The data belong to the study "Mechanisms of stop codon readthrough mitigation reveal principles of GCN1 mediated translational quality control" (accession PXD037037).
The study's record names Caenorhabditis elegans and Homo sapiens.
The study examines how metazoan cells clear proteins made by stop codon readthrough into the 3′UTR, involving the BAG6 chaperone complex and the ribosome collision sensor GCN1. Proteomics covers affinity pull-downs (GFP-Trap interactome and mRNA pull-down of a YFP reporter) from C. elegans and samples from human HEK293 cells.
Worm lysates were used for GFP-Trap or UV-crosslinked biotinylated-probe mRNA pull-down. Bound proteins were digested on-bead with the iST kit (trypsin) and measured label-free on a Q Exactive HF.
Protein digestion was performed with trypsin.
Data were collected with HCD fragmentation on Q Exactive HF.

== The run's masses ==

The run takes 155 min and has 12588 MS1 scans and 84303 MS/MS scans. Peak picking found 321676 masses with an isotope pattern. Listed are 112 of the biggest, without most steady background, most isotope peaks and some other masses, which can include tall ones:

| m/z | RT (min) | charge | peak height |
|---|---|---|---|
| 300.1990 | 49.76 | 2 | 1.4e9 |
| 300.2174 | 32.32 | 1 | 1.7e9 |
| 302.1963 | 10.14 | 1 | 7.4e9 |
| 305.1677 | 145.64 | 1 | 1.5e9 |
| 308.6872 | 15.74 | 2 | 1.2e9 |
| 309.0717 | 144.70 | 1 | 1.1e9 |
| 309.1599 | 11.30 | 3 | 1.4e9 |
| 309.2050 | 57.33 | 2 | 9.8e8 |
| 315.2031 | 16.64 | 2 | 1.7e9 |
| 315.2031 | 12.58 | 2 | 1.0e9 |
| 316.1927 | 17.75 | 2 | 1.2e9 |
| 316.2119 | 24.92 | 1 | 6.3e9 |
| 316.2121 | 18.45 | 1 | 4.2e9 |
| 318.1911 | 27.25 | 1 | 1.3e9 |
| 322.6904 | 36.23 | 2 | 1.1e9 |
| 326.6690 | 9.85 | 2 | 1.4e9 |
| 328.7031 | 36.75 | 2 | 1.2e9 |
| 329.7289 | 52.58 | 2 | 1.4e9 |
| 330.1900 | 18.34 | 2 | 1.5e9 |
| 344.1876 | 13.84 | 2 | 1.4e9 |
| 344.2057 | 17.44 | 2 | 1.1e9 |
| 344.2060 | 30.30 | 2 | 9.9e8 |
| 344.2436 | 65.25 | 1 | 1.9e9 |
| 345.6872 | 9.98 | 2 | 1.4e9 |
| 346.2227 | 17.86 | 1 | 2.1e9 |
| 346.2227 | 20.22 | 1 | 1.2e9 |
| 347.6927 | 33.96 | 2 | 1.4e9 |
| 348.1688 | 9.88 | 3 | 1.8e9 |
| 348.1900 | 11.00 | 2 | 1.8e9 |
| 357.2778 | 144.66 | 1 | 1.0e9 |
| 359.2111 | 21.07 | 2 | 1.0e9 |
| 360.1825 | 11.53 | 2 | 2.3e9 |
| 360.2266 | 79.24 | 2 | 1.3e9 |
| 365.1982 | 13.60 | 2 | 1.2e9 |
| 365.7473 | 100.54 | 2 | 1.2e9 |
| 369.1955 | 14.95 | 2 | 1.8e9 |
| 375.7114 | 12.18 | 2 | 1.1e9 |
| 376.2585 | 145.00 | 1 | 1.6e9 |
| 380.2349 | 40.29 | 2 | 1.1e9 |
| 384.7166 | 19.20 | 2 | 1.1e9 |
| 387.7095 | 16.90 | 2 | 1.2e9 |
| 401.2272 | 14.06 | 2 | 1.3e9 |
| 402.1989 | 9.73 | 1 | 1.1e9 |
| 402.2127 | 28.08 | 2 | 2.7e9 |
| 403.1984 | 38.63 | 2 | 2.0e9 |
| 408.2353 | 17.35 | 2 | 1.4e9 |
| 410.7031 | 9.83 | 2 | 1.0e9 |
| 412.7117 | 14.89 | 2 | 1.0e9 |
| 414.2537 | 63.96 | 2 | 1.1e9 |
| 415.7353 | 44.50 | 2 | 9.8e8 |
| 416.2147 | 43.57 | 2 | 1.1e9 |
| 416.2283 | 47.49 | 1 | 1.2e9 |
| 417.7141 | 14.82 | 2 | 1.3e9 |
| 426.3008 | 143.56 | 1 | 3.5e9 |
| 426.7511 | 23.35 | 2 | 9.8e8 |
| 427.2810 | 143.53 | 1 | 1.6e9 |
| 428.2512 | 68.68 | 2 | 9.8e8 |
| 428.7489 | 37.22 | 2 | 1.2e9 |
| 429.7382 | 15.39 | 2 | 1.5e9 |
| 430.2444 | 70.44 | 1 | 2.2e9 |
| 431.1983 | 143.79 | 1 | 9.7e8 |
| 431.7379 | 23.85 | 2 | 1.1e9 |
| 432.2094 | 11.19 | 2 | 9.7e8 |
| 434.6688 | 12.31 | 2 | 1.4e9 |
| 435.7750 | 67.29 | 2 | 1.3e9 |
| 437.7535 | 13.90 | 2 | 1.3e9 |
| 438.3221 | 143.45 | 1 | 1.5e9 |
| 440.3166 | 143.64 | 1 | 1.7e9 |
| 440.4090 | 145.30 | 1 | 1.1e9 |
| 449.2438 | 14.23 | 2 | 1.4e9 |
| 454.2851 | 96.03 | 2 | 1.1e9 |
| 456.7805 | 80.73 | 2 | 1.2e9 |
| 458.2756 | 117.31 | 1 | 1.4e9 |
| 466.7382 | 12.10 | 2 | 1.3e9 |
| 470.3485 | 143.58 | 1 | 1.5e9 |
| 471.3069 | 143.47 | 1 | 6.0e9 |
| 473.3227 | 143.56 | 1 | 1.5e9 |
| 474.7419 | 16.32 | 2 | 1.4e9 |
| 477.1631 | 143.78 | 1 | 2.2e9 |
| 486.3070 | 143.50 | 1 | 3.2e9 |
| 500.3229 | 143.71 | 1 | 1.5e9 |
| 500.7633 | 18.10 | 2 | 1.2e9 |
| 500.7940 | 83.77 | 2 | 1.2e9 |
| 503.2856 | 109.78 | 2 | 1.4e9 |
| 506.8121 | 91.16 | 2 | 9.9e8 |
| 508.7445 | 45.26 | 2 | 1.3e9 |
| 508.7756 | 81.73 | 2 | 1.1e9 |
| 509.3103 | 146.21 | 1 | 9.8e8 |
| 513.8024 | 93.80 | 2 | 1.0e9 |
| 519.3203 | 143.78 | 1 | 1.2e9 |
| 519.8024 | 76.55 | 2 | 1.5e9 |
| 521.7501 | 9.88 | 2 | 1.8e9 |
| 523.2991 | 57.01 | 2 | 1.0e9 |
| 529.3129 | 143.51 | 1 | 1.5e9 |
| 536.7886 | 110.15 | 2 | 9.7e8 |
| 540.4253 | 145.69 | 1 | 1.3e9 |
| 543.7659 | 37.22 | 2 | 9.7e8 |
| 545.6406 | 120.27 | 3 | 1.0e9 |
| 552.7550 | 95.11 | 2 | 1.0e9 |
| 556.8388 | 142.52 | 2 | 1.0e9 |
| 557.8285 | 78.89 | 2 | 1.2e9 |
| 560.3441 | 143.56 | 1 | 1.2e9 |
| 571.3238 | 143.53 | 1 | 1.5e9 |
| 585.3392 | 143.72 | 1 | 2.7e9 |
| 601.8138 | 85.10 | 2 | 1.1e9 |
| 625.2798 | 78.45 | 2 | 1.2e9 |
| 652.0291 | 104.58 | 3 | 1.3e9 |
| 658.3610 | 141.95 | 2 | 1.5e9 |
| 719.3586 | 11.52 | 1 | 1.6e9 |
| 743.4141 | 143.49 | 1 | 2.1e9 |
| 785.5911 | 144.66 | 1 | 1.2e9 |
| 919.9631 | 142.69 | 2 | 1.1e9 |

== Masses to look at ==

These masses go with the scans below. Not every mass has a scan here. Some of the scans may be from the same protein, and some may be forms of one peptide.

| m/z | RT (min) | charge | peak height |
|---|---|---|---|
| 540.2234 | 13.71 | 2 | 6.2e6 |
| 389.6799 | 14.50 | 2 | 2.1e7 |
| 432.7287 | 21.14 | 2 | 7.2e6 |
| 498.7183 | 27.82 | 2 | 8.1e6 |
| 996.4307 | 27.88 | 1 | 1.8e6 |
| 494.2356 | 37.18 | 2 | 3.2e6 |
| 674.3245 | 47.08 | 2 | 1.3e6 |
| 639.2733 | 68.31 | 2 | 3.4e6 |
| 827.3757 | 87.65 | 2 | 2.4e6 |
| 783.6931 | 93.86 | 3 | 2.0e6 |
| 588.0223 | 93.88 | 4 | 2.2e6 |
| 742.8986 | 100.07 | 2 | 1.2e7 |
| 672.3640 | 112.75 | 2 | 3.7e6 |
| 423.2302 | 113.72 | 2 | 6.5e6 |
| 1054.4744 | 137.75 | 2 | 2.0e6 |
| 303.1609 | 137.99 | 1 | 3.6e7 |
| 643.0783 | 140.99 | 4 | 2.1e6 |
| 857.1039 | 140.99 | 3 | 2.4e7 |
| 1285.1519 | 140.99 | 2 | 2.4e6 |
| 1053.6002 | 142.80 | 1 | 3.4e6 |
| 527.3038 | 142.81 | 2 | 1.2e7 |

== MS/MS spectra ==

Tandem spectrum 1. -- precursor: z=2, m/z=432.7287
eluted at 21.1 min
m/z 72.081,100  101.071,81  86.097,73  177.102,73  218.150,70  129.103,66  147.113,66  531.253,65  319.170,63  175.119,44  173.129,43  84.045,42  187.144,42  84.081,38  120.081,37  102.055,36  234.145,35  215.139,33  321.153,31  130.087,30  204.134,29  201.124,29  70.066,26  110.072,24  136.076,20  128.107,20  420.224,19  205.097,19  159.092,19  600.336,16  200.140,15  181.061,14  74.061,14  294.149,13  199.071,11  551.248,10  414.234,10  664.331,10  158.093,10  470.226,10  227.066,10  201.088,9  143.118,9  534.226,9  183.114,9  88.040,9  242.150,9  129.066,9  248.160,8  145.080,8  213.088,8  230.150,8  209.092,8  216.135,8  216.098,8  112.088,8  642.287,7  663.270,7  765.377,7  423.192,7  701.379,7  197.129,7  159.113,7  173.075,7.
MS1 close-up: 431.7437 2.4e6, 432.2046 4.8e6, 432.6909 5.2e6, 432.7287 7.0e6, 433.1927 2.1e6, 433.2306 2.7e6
Peptide call: VTIQEM[Oxidation]K, probability 0.95
From: NCAM (Neural cell adhesion molecule) homolog (ncam-1, Q8MQ86)
Annotated peaks: 147.113 = y(1) +K; 294.149 = y(2) +M[Oxidation]; 423.192 = y(3) +E; 551.248 = y(4) +Q; 664.331 = y(5) +I; 765.377 = y(6) +T; 201.124 = b(2) +VT; 129.103 = y(1)-18; 130.087 = y(1)-17; 230.150 = y(2)-64; 534.226 = y(4)-17; 600.336 = y(5)-64; 701.379 = y(6)-64; 183.114 = b(2)-18; 173.129 = a(2); 72.081 = imm(V); 74.061 = imm(T); 84.045 = imm(E-18); 84.081 = imm(K-17); 86.097 = imm(L/I); 101.071 = imm(Q); 102.055 = imm(E)

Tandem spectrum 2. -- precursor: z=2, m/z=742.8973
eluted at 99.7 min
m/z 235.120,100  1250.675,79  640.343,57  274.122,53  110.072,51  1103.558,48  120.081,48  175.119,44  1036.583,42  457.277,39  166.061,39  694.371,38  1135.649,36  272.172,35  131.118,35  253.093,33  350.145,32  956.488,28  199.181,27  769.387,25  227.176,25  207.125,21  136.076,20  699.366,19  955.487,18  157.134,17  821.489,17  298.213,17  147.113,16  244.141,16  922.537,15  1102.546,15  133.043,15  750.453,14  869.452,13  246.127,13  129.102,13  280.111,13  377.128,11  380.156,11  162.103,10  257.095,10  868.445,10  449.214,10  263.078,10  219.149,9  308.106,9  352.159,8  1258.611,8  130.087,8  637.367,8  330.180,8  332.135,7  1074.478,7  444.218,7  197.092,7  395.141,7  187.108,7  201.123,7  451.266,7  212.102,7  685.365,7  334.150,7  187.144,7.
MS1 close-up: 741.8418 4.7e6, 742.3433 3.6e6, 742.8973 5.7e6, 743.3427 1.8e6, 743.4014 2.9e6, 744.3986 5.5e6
Peptide call: PHDVNTALSVYLR, probability 0.90
From: Probable clathrin heavy chain 1 (chc-1, P34574)
Annotated peaks: 175.119 = y(1) +R; 451.266 = y(3) +YL; 637.367 = y(5) +SV; 750.453 = y(6) +L; 821.489 = y(7) +A; 922.537 = y(8) +T; 1036.583 = y(9) +N; 1135.649 = y(10) +V; 1250.675 = y(11) +D; 694.371 = y(12)^2 +H; 235.120 = b(2) +PH; 350.145 = b(3) +D; 449.214 = b(4) +V; 685.365 = y(12)-18^2; 332.135 = b(3)-18; 207.125 = a(2); 352.159 = internal HDV; 110.072 = imm(H); 136.076 = imm(Y)

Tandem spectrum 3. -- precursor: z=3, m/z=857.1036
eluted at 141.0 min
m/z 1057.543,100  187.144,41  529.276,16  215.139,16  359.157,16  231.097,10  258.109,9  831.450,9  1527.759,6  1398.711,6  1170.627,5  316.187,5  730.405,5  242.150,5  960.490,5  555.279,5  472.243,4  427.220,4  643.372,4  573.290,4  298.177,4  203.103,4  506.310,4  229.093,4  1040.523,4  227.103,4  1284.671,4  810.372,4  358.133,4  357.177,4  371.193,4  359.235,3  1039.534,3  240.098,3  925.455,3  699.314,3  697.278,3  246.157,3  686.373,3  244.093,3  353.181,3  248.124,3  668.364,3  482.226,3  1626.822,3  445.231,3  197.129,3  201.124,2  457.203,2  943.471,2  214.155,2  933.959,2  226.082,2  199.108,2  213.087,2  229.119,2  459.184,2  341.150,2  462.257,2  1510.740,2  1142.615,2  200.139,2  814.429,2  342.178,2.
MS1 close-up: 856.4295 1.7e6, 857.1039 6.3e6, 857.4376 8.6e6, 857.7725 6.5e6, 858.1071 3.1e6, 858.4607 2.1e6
Peptide call: TITEQIQEVENNIPETSHFLAR, probability 0.99
From: Vitellogenin-1 (vit-1, P55155)
Annotated peaks: 246.157 = y(2) +AR; 506.310 = y(4) +FL; 643.372 = y(5) +H; 730.405 = y(6) +S; 831.450 = y(7) +T; 960.490 = y(8) +E; 1057.543 = y(9) +P; 529.276 = y(9)^2; 1170.627 = y(10) +I; 1284.671 = y(11) +N; 1398.711 = y(12) +N; 1527.759 = y(13) +E; 1626.822 = y(14) +V; 215.139 = b(2) +TI; 316.187 = b(3) +T; 445.231 = b(4) +E; 573.290 = b(5) +Q; 686.373 = b(6) +I; 814.429 = b(7) +Q; 943.471 = b(8) +E; 1039.534 = y(9)-18; 1040.523 = y(9)-17; 1510.740 = y(13)-17; 933.959 = y(16)-17^2; 197.129 = b(2)-18; 298.177 = b(3)-18; 427.220 = b(4)-18; 555.279 = b(5)-18; 668.364 = b(6)-18; 187.144 = a(2); 199.108 = internal PE-28; 201.124 = internal EV-28; 203.103 = internal TE-28; 213.087 = internal TE-18; 214.155 = internal QI-28; 226.082 = internal EN-18; 227.103 = internal PE; 229.093 = internal NN; 229.119 = internal EV; 231.097 = internal TE; 240.098 = internal EQ-18; 242.150 = internal QI; 244.093 = internal EN; 258.109 = internal EQ; 342.178 = internal NNI; 353.181 = internal EQI-18; 357.177 = internal QEV; 359.157 = internal TEQ; 371.193 = internal EQI; 457.203 = internal VENN; 472.243 = internal ITEQ; 699.314 = internal PETSHF

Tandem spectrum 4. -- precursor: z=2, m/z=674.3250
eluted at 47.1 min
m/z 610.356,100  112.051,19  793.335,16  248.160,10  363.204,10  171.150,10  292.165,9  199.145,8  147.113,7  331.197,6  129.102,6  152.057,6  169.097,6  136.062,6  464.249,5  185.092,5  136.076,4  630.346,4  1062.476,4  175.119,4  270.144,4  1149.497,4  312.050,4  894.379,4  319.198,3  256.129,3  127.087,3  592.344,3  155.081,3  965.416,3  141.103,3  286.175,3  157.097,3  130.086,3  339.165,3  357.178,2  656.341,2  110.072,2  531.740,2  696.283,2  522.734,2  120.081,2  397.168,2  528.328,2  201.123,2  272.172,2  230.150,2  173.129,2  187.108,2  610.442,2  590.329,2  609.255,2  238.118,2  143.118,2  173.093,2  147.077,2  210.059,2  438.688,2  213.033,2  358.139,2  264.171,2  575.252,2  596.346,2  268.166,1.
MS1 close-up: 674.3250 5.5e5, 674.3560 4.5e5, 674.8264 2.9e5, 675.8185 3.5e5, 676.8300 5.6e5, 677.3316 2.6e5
Peptide call: VVSPATPSGMNC[Carbamidomethyl]K, probability 0.99
From: NCAM (Neural cell adhesion molecule) homolog (ncam-1, Q8MQ86)
Annotated peaks: 147.113 = y(1) +K; 609.255 = y(5); 696.283 = y(6) +S; 793.335 = y(7) +P; 397.168 = y(7)^2; 894.379 = y(8) +T; 965.416 = y(9) +A; 1062.476 = y(10) +P; 531.740 = y(10)^2; 1149.497 = y(11) +S; 575.252 = y(11)^2; 199.145 = b(2) +VV; 286.175 = b(3) +S; 129.102 = y(1)-18; 130.086 = y(1)-17; 438.688 = y(8)-18^2; 522.734 = y(10)-18^2; 268.166 = b(3)-18; 171.150 = a(2); 238.118 = internal SPA-18; 256.129 = internal SPA; 270.144 = internal PAT; 357.178 = internal SPAT

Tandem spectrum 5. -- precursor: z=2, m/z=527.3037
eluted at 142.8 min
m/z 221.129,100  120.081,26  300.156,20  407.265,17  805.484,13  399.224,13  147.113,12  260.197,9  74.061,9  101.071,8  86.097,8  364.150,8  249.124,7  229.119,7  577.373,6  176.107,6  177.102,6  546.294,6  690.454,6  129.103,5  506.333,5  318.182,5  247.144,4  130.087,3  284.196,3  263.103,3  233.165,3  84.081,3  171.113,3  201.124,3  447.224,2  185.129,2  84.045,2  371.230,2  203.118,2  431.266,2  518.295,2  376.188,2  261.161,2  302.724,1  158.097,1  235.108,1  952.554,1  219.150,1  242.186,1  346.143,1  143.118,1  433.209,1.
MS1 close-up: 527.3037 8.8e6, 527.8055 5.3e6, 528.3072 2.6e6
Peptide call: TFDLAVFLK, probability 0.99
From: NCAM (Neural cell adhesion molecule) homolog (ncam-1, Q8MQ86)
Annotated peaks: 147.113 = y(1) +K; 260.197 = y(2) +L; 407.265 = y(3) +F; 506.333 = y(4) +V; 577.373 = y(5) +A; 690.454 = y(6) +L; 805.484 = y(7) +D; 952.554 = y(8) +F; 249.124 = b(2) +TF; 364.150 = b(3) +D; 129.103 = y(1)-18; 130.087 = y(1)-17; 242.186 = y(2)-18; 346.143 = b(3)-18; 74.061 = a(1); 221.129 = a(2); 518.295 = prec-18^2; 143.118 = internal AV-28; 171.113 = internal AV; 185.129 = internal LA; 201.124 = internal DL-28; 219.150 = internal VF-28; 229.119 = internal DL; 233.165 = internal FL-28; 235.108 = internal FD-28; 247.144 = internal VF; 261.161 = internal FL; 263.103 = internal FD; 284.196 = internal LAV; 300.156 = internal DLA; 318.182 = internal AVF; 376.188 = internal FDL; 399.224 = internal DLAV; 431.266 = internal LAVF; 447.224 = internal FDLA; 84.081 = imm(K-17); 86.097 = imm(L/I); 120.081 = imm(F)

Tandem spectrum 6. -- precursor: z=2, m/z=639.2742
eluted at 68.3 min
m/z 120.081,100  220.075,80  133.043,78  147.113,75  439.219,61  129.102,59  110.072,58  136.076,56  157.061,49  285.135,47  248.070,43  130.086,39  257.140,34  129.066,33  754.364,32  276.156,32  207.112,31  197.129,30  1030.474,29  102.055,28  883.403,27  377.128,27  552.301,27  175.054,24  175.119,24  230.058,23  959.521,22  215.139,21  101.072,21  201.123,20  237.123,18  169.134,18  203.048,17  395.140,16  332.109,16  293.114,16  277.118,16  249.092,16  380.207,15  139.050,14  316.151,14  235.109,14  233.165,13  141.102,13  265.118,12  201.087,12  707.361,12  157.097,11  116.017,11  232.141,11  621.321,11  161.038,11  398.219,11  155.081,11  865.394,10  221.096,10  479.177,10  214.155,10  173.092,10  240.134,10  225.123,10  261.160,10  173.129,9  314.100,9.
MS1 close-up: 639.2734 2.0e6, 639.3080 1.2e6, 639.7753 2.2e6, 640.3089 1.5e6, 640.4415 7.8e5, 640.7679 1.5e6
Peptide call: C[Carbamidomethyl]SFESDIYEK, probability 0.99
From: NCAM (Neural cell adhesion molecule) homolog (ncam-1, Q8MQ86)
Annotated peaks: 147.113 = y(1) +K; 276.156 = y(2) +E; 439.219 = y(3) +Y; 552.301 = y(4) +I; 754.364 = y(6) +SD; 883.403 = y(7) +E; 1030.474 = y(8) +F; 248.070 = b(2) +C[Carbamidomethyl]S; 395.140 = b(3) +F; 129.102 = y(1)-18; 130.086 = y(1)-17; 865.394 = y(7)-18; 230.058 = b(2)-18; 377.128 = b(3)-18; 133.043 = a(1); 220.075 = a(2); 207.112 = internal SF-28; 235.109 = internal SF; 265.118 = internal YE-28; 277.118 = internal FE; 293.114 = internal YE; 314.100 = internal ESD-18; 316.151 = internal SDI; 332.109 = internal ESD; 479.177 = internal FESD; 102.055 = imm(E); 120.081 = imm(F); 136.076 = imm(Y)

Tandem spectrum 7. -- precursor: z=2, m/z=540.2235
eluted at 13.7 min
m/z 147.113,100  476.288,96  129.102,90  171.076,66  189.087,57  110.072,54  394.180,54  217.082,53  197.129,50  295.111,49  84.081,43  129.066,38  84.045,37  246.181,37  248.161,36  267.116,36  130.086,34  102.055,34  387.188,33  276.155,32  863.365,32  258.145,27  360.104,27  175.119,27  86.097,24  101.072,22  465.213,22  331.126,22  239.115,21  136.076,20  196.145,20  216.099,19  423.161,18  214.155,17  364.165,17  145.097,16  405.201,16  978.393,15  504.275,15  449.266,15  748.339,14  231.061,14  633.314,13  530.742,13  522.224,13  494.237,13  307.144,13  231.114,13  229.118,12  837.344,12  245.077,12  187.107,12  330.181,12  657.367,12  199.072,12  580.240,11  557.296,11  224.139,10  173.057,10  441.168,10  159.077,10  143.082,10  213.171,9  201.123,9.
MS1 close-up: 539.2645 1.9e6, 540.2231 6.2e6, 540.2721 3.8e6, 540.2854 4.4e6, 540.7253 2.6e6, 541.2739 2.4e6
Peptide call: TDDDEVEEK, probability 0.99
From: NCAM (Neural cell adhesion molecule) homolog (ncam-1, Q8MQ86)
Annotated peaks: 147.113 = y(1) +K; 276.155 = y(2) +E; 405.201 = y(3) +E; 504.275 = y(4) +V; 633.314 = y(5) +E; 748.339 = y(6) +D; 863.365 = y(7) +D; 978.393 = y(8) +D; 217.082 = b(2) +TD; 129.102 = y(1)-18; 130.086 = y(1)-17; 258.145 = y(2)-18; 387.188 = y(3)-18; 199.072 = b(2)-18; 189.087 = a(2); 360.104 = internal DDE; 84.045 = imm(E-18); 84.081 = imm(K-17); 102.055 = imm(E)

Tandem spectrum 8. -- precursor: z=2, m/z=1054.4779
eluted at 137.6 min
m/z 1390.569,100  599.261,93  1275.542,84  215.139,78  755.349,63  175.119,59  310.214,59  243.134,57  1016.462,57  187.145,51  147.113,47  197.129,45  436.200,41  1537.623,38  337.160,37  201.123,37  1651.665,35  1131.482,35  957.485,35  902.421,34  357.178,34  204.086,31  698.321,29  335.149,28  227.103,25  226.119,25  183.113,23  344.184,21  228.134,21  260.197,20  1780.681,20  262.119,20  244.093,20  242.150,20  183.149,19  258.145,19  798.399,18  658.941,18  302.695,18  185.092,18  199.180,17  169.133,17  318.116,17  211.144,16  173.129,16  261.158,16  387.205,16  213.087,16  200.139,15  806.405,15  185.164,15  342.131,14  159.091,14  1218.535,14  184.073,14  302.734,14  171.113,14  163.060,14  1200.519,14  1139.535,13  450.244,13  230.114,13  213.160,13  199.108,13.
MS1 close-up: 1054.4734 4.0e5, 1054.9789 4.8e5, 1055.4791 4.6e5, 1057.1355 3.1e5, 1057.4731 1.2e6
Peptide call: LTLENFDGSDNFGVYTC[Carbamidomethyl]R, probability 0.99
From: NCAM (Neural cell adhesion molecule) homolog (ncam-1, Q8MQ86)
Annotated peaks: 175.119 = y(1) +R; 335.149 = y(2) +C[Carbamidomethyl]; 436.200 = y(3) +T; 599.261 = y(4) +Y; 698.321 = y(5) +V; 755.349 = y(6) +G; 902.421 = y(7) +F; 1016.462 = y(8) +N; 1131.482 = y(9) +D; 1218.535 = y(10) +S; 1275.542 = y(11) +G; 1390.569 = y(12) +D; 1537.623 = y(13) +F; 1651.665 = y(14) +N; 215.139 = b(2) +LT; 1200.519 = y(10)-18; 197.129 = b(2)-18; 310.214 = b(3)-18; 187.145 = a(2); 243.134 = internal LE; 244.093 = internal EN; 262.119 = internal NF; 344.184 = internal TLE; 357.178 = internal LEN

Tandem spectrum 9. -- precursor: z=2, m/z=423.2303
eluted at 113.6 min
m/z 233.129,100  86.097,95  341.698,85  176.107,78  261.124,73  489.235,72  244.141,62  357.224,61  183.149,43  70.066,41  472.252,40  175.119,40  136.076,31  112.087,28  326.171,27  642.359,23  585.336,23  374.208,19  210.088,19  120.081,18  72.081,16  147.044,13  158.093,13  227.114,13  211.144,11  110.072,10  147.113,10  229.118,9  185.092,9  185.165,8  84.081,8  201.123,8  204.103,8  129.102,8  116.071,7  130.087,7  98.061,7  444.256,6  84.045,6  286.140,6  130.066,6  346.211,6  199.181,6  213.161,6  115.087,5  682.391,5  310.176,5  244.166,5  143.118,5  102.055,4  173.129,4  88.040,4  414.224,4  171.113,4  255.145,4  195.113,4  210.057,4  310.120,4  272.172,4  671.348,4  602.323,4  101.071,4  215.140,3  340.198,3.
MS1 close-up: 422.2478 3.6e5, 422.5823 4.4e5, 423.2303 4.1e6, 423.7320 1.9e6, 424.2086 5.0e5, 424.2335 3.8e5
Peptide call: YPLEPAR, probability 0.75; or something unlisted, probability 0.25
From: Protocadherin-16 (DCHS1, Q96JQ0, Homo sapiens), if the peptide is right
Annotated peaks: 175.119 = y(1) +R; 472.252 = y(4) +EPA; 585.336 = y(5) +L; 682.391 = y(6) +P; 341.698 = y(6)^2; 261.124 = b(2) +YP; 374.208 = b(3) +L; 158.093 = y(1)-17; 233.129 = a(2); 346.211 = a(3); 414.224 = prec-18^2; 183.149 = internal PL-28; 211.144 = internal PL; 70.066 = imm(P); 84.045 = imm(E-18); 86.097 = imm(L/I); 102.055 = imm(E); 112.087 = imm(R-17); 136.076 = imm(Y)

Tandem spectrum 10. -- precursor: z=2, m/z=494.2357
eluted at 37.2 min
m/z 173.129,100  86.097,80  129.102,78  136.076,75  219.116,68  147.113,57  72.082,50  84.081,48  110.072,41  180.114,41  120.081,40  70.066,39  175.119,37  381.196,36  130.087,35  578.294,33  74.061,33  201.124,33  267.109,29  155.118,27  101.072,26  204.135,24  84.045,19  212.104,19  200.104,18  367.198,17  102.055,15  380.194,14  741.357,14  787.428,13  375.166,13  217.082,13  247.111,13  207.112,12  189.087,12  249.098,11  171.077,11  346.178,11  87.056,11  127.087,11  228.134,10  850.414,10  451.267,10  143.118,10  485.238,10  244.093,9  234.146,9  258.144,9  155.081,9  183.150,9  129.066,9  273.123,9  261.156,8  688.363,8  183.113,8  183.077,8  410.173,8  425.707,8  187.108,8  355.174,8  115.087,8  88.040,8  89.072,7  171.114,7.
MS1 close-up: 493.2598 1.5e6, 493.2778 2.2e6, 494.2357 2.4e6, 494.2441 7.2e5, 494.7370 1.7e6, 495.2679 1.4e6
Peptide call: M[Oxidation]VYPNYGK, probability 0.99
From: NCAM (Neural cell adhesion molecule) homolog (ncam-1, Q8MQ86)
Annotated peaks: 147.113 = y(1) +K; 204.135 = y(2) +G; 367.198 = y(3) +Y; 578.294 = y(5) +PN; 741.357 = y(6) +Y; 247.111 = b(2) +M[Oxidation]V; 410.173 = b(3) +Y; 129.102 = y(1)-18; 130.087 = y(1)-17; 187.108 = y(2)-17; 183.113 = b(2)-64; 346.178 = b(3)-64; 219.116 = a(2); 375.166 = internal YPN; 70.066 = imm(P); 72.082 = imm(V); 84.081 = imm(K-17); 87.056 = imm(N); 136.076 = imm(Y)

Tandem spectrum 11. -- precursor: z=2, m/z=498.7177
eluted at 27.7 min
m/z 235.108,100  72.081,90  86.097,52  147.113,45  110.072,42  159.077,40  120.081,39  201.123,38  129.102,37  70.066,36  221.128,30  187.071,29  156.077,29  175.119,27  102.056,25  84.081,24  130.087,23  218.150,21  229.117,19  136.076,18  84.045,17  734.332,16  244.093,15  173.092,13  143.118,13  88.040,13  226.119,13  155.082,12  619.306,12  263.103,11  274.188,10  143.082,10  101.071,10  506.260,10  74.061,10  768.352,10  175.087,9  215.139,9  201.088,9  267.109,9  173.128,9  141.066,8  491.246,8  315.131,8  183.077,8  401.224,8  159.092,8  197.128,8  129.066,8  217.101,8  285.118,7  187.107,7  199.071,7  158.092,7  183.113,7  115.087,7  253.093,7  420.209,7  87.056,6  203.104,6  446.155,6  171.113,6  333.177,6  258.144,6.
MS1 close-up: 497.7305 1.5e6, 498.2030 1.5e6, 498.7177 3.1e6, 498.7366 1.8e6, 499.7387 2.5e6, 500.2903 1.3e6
Peptide call: DFDGAASDAK, probability 0.99
From: NCAM (Neural cell adhesion molecule) homolog (ncam-1, Q8MQ86)
Annotated peaks: 147.113 = y(1) +K; 218.150 = y(2) +A; 333.177 = y(3) +D; 420.209 = y(4) +S; 491.246 = y(5) +A; 619.306 = y(7) +GA; 734.332 = y(8) +D; 263.103 = b(2) +DF; 129.102 = y(1)-18; 130.087 = y(1)-17; 201.123 = y(2)-17; 88.040 = a(1); 235.108 = a(2); 244.093 = internal DGA; 315.131 = internal DGAA; 84.081 = imm(K-17); 120.081 = imm(F)

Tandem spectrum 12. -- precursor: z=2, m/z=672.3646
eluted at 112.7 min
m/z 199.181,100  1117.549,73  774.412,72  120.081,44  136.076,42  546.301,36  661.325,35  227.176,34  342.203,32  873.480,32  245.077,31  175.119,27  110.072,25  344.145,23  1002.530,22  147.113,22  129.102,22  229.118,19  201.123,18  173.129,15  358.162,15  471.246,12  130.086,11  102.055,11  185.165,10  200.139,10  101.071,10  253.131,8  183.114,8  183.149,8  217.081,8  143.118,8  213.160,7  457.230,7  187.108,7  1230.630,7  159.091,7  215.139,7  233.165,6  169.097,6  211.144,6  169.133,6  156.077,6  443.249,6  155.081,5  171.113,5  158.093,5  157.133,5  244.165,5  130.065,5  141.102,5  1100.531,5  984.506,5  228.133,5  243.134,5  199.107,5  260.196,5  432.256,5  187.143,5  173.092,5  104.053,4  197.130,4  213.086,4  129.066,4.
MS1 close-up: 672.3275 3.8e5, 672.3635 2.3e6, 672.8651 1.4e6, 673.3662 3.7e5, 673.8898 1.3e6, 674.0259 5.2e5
Peptide call: LLDEVLDNTGVR, probability 0.99
From: Spastin homolog (spas-1, Q8MNV0)
Annotated peaks: 175.119 = y(1) +R; 432.256 = y(4) +TGV; 546.301 = y(5) +N; 661.325 = y(6) +D; 774.412 = y(7) +L; 873.480 = y(8) +V; 1002.530 = y(9) +E; 1117.549 = y(10) +D; 1230.630 = y(11) +L; 227.176 = b(2) +LL; 342.203 = b(3) +D; 471.246 = b(4) +E; 158.093 = y(1)-17; 984.506 = y(9)-18; 1100.531 = y(10)-17; 199.181 = a(2); 443.249 = a(4); 185.165 = internal VL-28; 201.123 = internal LD-28; 213.160 = internal VL; 217.081 = internal DE-28; 229.118 = internal LD; 245.077 = internal DE; 344.145 = internal DEV; 358.162 = internal LDE; 457.230 = internal LDEV; 102.055 = imm(E)

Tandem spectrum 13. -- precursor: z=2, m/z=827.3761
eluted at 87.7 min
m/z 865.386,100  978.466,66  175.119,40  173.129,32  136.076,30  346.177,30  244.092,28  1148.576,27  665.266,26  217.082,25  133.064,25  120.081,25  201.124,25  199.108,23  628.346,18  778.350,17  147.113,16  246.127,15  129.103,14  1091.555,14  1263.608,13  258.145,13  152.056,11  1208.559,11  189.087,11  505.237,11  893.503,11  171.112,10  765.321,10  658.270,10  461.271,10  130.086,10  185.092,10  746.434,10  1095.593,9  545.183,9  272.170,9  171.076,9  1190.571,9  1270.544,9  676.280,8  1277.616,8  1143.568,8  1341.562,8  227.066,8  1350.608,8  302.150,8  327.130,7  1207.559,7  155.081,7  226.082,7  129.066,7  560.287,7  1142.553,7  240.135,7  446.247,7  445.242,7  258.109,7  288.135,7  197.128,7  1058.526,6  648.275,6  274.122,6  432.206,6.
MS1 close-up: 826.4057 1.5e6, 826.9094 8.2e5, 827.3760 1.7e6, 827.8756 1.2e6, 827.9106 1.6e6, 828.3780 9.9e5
Peptide call: TDSSDGLISLC[Carbamidomethyl]SNER, probability 0.99
From: N-acetyltransferase domain-containing protein (anat-1, G5EDH7)
Annotated peaks: 175.119 = y(1) +R; 505.237 = y(4) +SNE; 665.266 = y(5) +C[Carbamidomethyl]; 778.350 = y(6) +L; 865.386 = y(7) +S; 978.466 = y(8) +I; 1091.555 = y(9) +L; 1148.576 = y(10) +G; 1263.608 = y(11) +D; 217.082 = b(2) +TD; 676.280 = b(7); 545.183 = b(6)-18; 658.270 = b(7)-18; 189.087 = a(2)

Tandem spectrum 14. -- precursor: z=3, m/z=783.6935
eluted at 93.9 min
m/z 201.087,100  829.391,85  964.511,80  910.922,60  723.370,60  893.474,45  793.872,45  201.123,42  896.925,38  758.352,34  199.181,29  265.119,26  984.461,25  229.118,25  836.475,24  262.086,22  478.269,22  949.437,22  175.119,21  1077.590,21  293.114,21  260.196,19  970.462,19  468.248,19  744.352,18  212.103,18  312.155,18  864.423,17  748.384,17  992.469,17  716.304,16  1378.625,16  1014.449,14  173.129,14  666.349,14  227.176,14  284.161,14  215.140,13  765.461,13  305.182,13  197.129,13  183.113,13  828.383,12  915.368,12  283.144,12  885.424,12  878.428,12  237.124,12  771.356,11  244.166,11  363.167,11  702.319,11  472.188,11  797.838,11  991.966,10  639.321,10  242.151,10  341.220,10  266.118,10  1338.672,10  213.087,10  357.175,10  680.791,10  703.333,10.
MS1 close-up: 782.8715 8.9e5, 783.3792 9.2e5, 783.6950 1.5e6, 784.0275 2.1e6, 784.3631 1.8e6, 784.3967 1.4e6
Peptide call: LLNQEHEFETHHAAYFYEA, probability 0.99
From: Vitellogenin-1 (vit-1, P55155)
Annotated peaks: 227.176 = b(2) +LL; 341.220 = b(3) +N; 864.423 = b(7); 758.352 = b(12)^2; 793.872 = b(13)^2 +A; 829.391 = b(14)^2 +A; 910.922 = b(15)^2 +Y; 984.461 = b(16)^2 +F; 201.087 = y(2)-18; 199.181 = a(2)

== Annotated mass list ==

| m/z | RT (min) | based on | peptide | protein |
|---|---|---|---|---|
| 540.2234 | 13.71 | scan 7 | TDDDEVEEK | ncam-1 |
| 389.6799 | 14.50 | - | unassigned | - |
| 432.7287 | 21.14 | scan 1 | VTIQEM[Oxidation]K | ncam-1 |
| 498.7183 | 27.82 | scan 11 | DFDGAASDAK | ncam-1 |
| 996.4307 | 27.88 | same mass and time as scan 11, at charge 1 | DFDGAASDAK | ncam-1 |
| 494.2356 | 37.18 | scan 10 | M[Oxidation]VYPNYGK | ncam-1 |
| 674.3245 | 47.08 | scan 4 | VVSPATPSGMNC[Carbamidomethyl]K | ncam-1 |
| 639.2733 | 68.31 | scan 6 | C[Carbamidomethyl]SFESDIYEK | ncam-1 |
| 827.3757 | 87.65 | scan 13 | TDSSDGLISLC[Carbamidomethyl]SNER | anat-1 |
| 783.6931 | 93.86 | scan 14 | LLNQEHEFETHHAAYFYEA | vit-1 |
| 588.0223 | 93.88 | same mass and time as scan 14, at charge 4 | LLNQEHEFETHHAAYFYEA | vit-1 |
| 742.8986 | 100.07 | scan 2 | PHDVNTALSVYLR | chc-1 |
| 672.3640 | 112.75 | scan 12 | LLDEVLDNTGVR | spas-1 |
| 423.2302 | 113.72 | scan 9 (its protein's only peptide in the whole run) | YPLEPAR (uncertain) | DCHS1, if the peptide is right (rests on one peptide) |
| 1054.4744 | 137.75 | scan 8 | LTLENFDGSDNFGVYTC[Carbamidomethyl]R | ncam-1 |
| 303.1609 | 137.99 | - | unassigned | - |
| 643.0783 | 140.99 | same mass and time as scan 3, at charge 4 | TITEQIQEVENNIPETSHFLAR | vit-1 |
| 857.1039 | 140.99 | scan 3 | TITEQIQEVENNIPETSHFLAR | vit-1 |
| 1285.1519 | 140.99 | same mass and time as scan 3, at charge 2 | TITEQIQEVENNIPETSHFLAR | vit-1 |
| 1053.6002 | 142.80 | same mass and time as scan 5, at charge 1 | TFDLAVFLK | ncam-1 |
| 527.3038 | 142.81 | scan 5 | TFDLAVFLK | ncam-1 |

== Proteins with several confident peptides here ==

- Scans 1, 4, 5, 6, 7, 8, 10 and 11: 8 peptides of NCAM (Neural cell adhesion molecule) homolog (ncam-1, Q8MQ86). These scans cover residues 75-84, 325-333, 564-581, 598-610, 612-629, 740-746 and 749-757 of its 955 residues.
- Scans 3 and 14: 2 peptides of Vitellogenin-1 (vit-1, P55155). These scans cover residues 338-359 and 814-832 of its 1616 residues.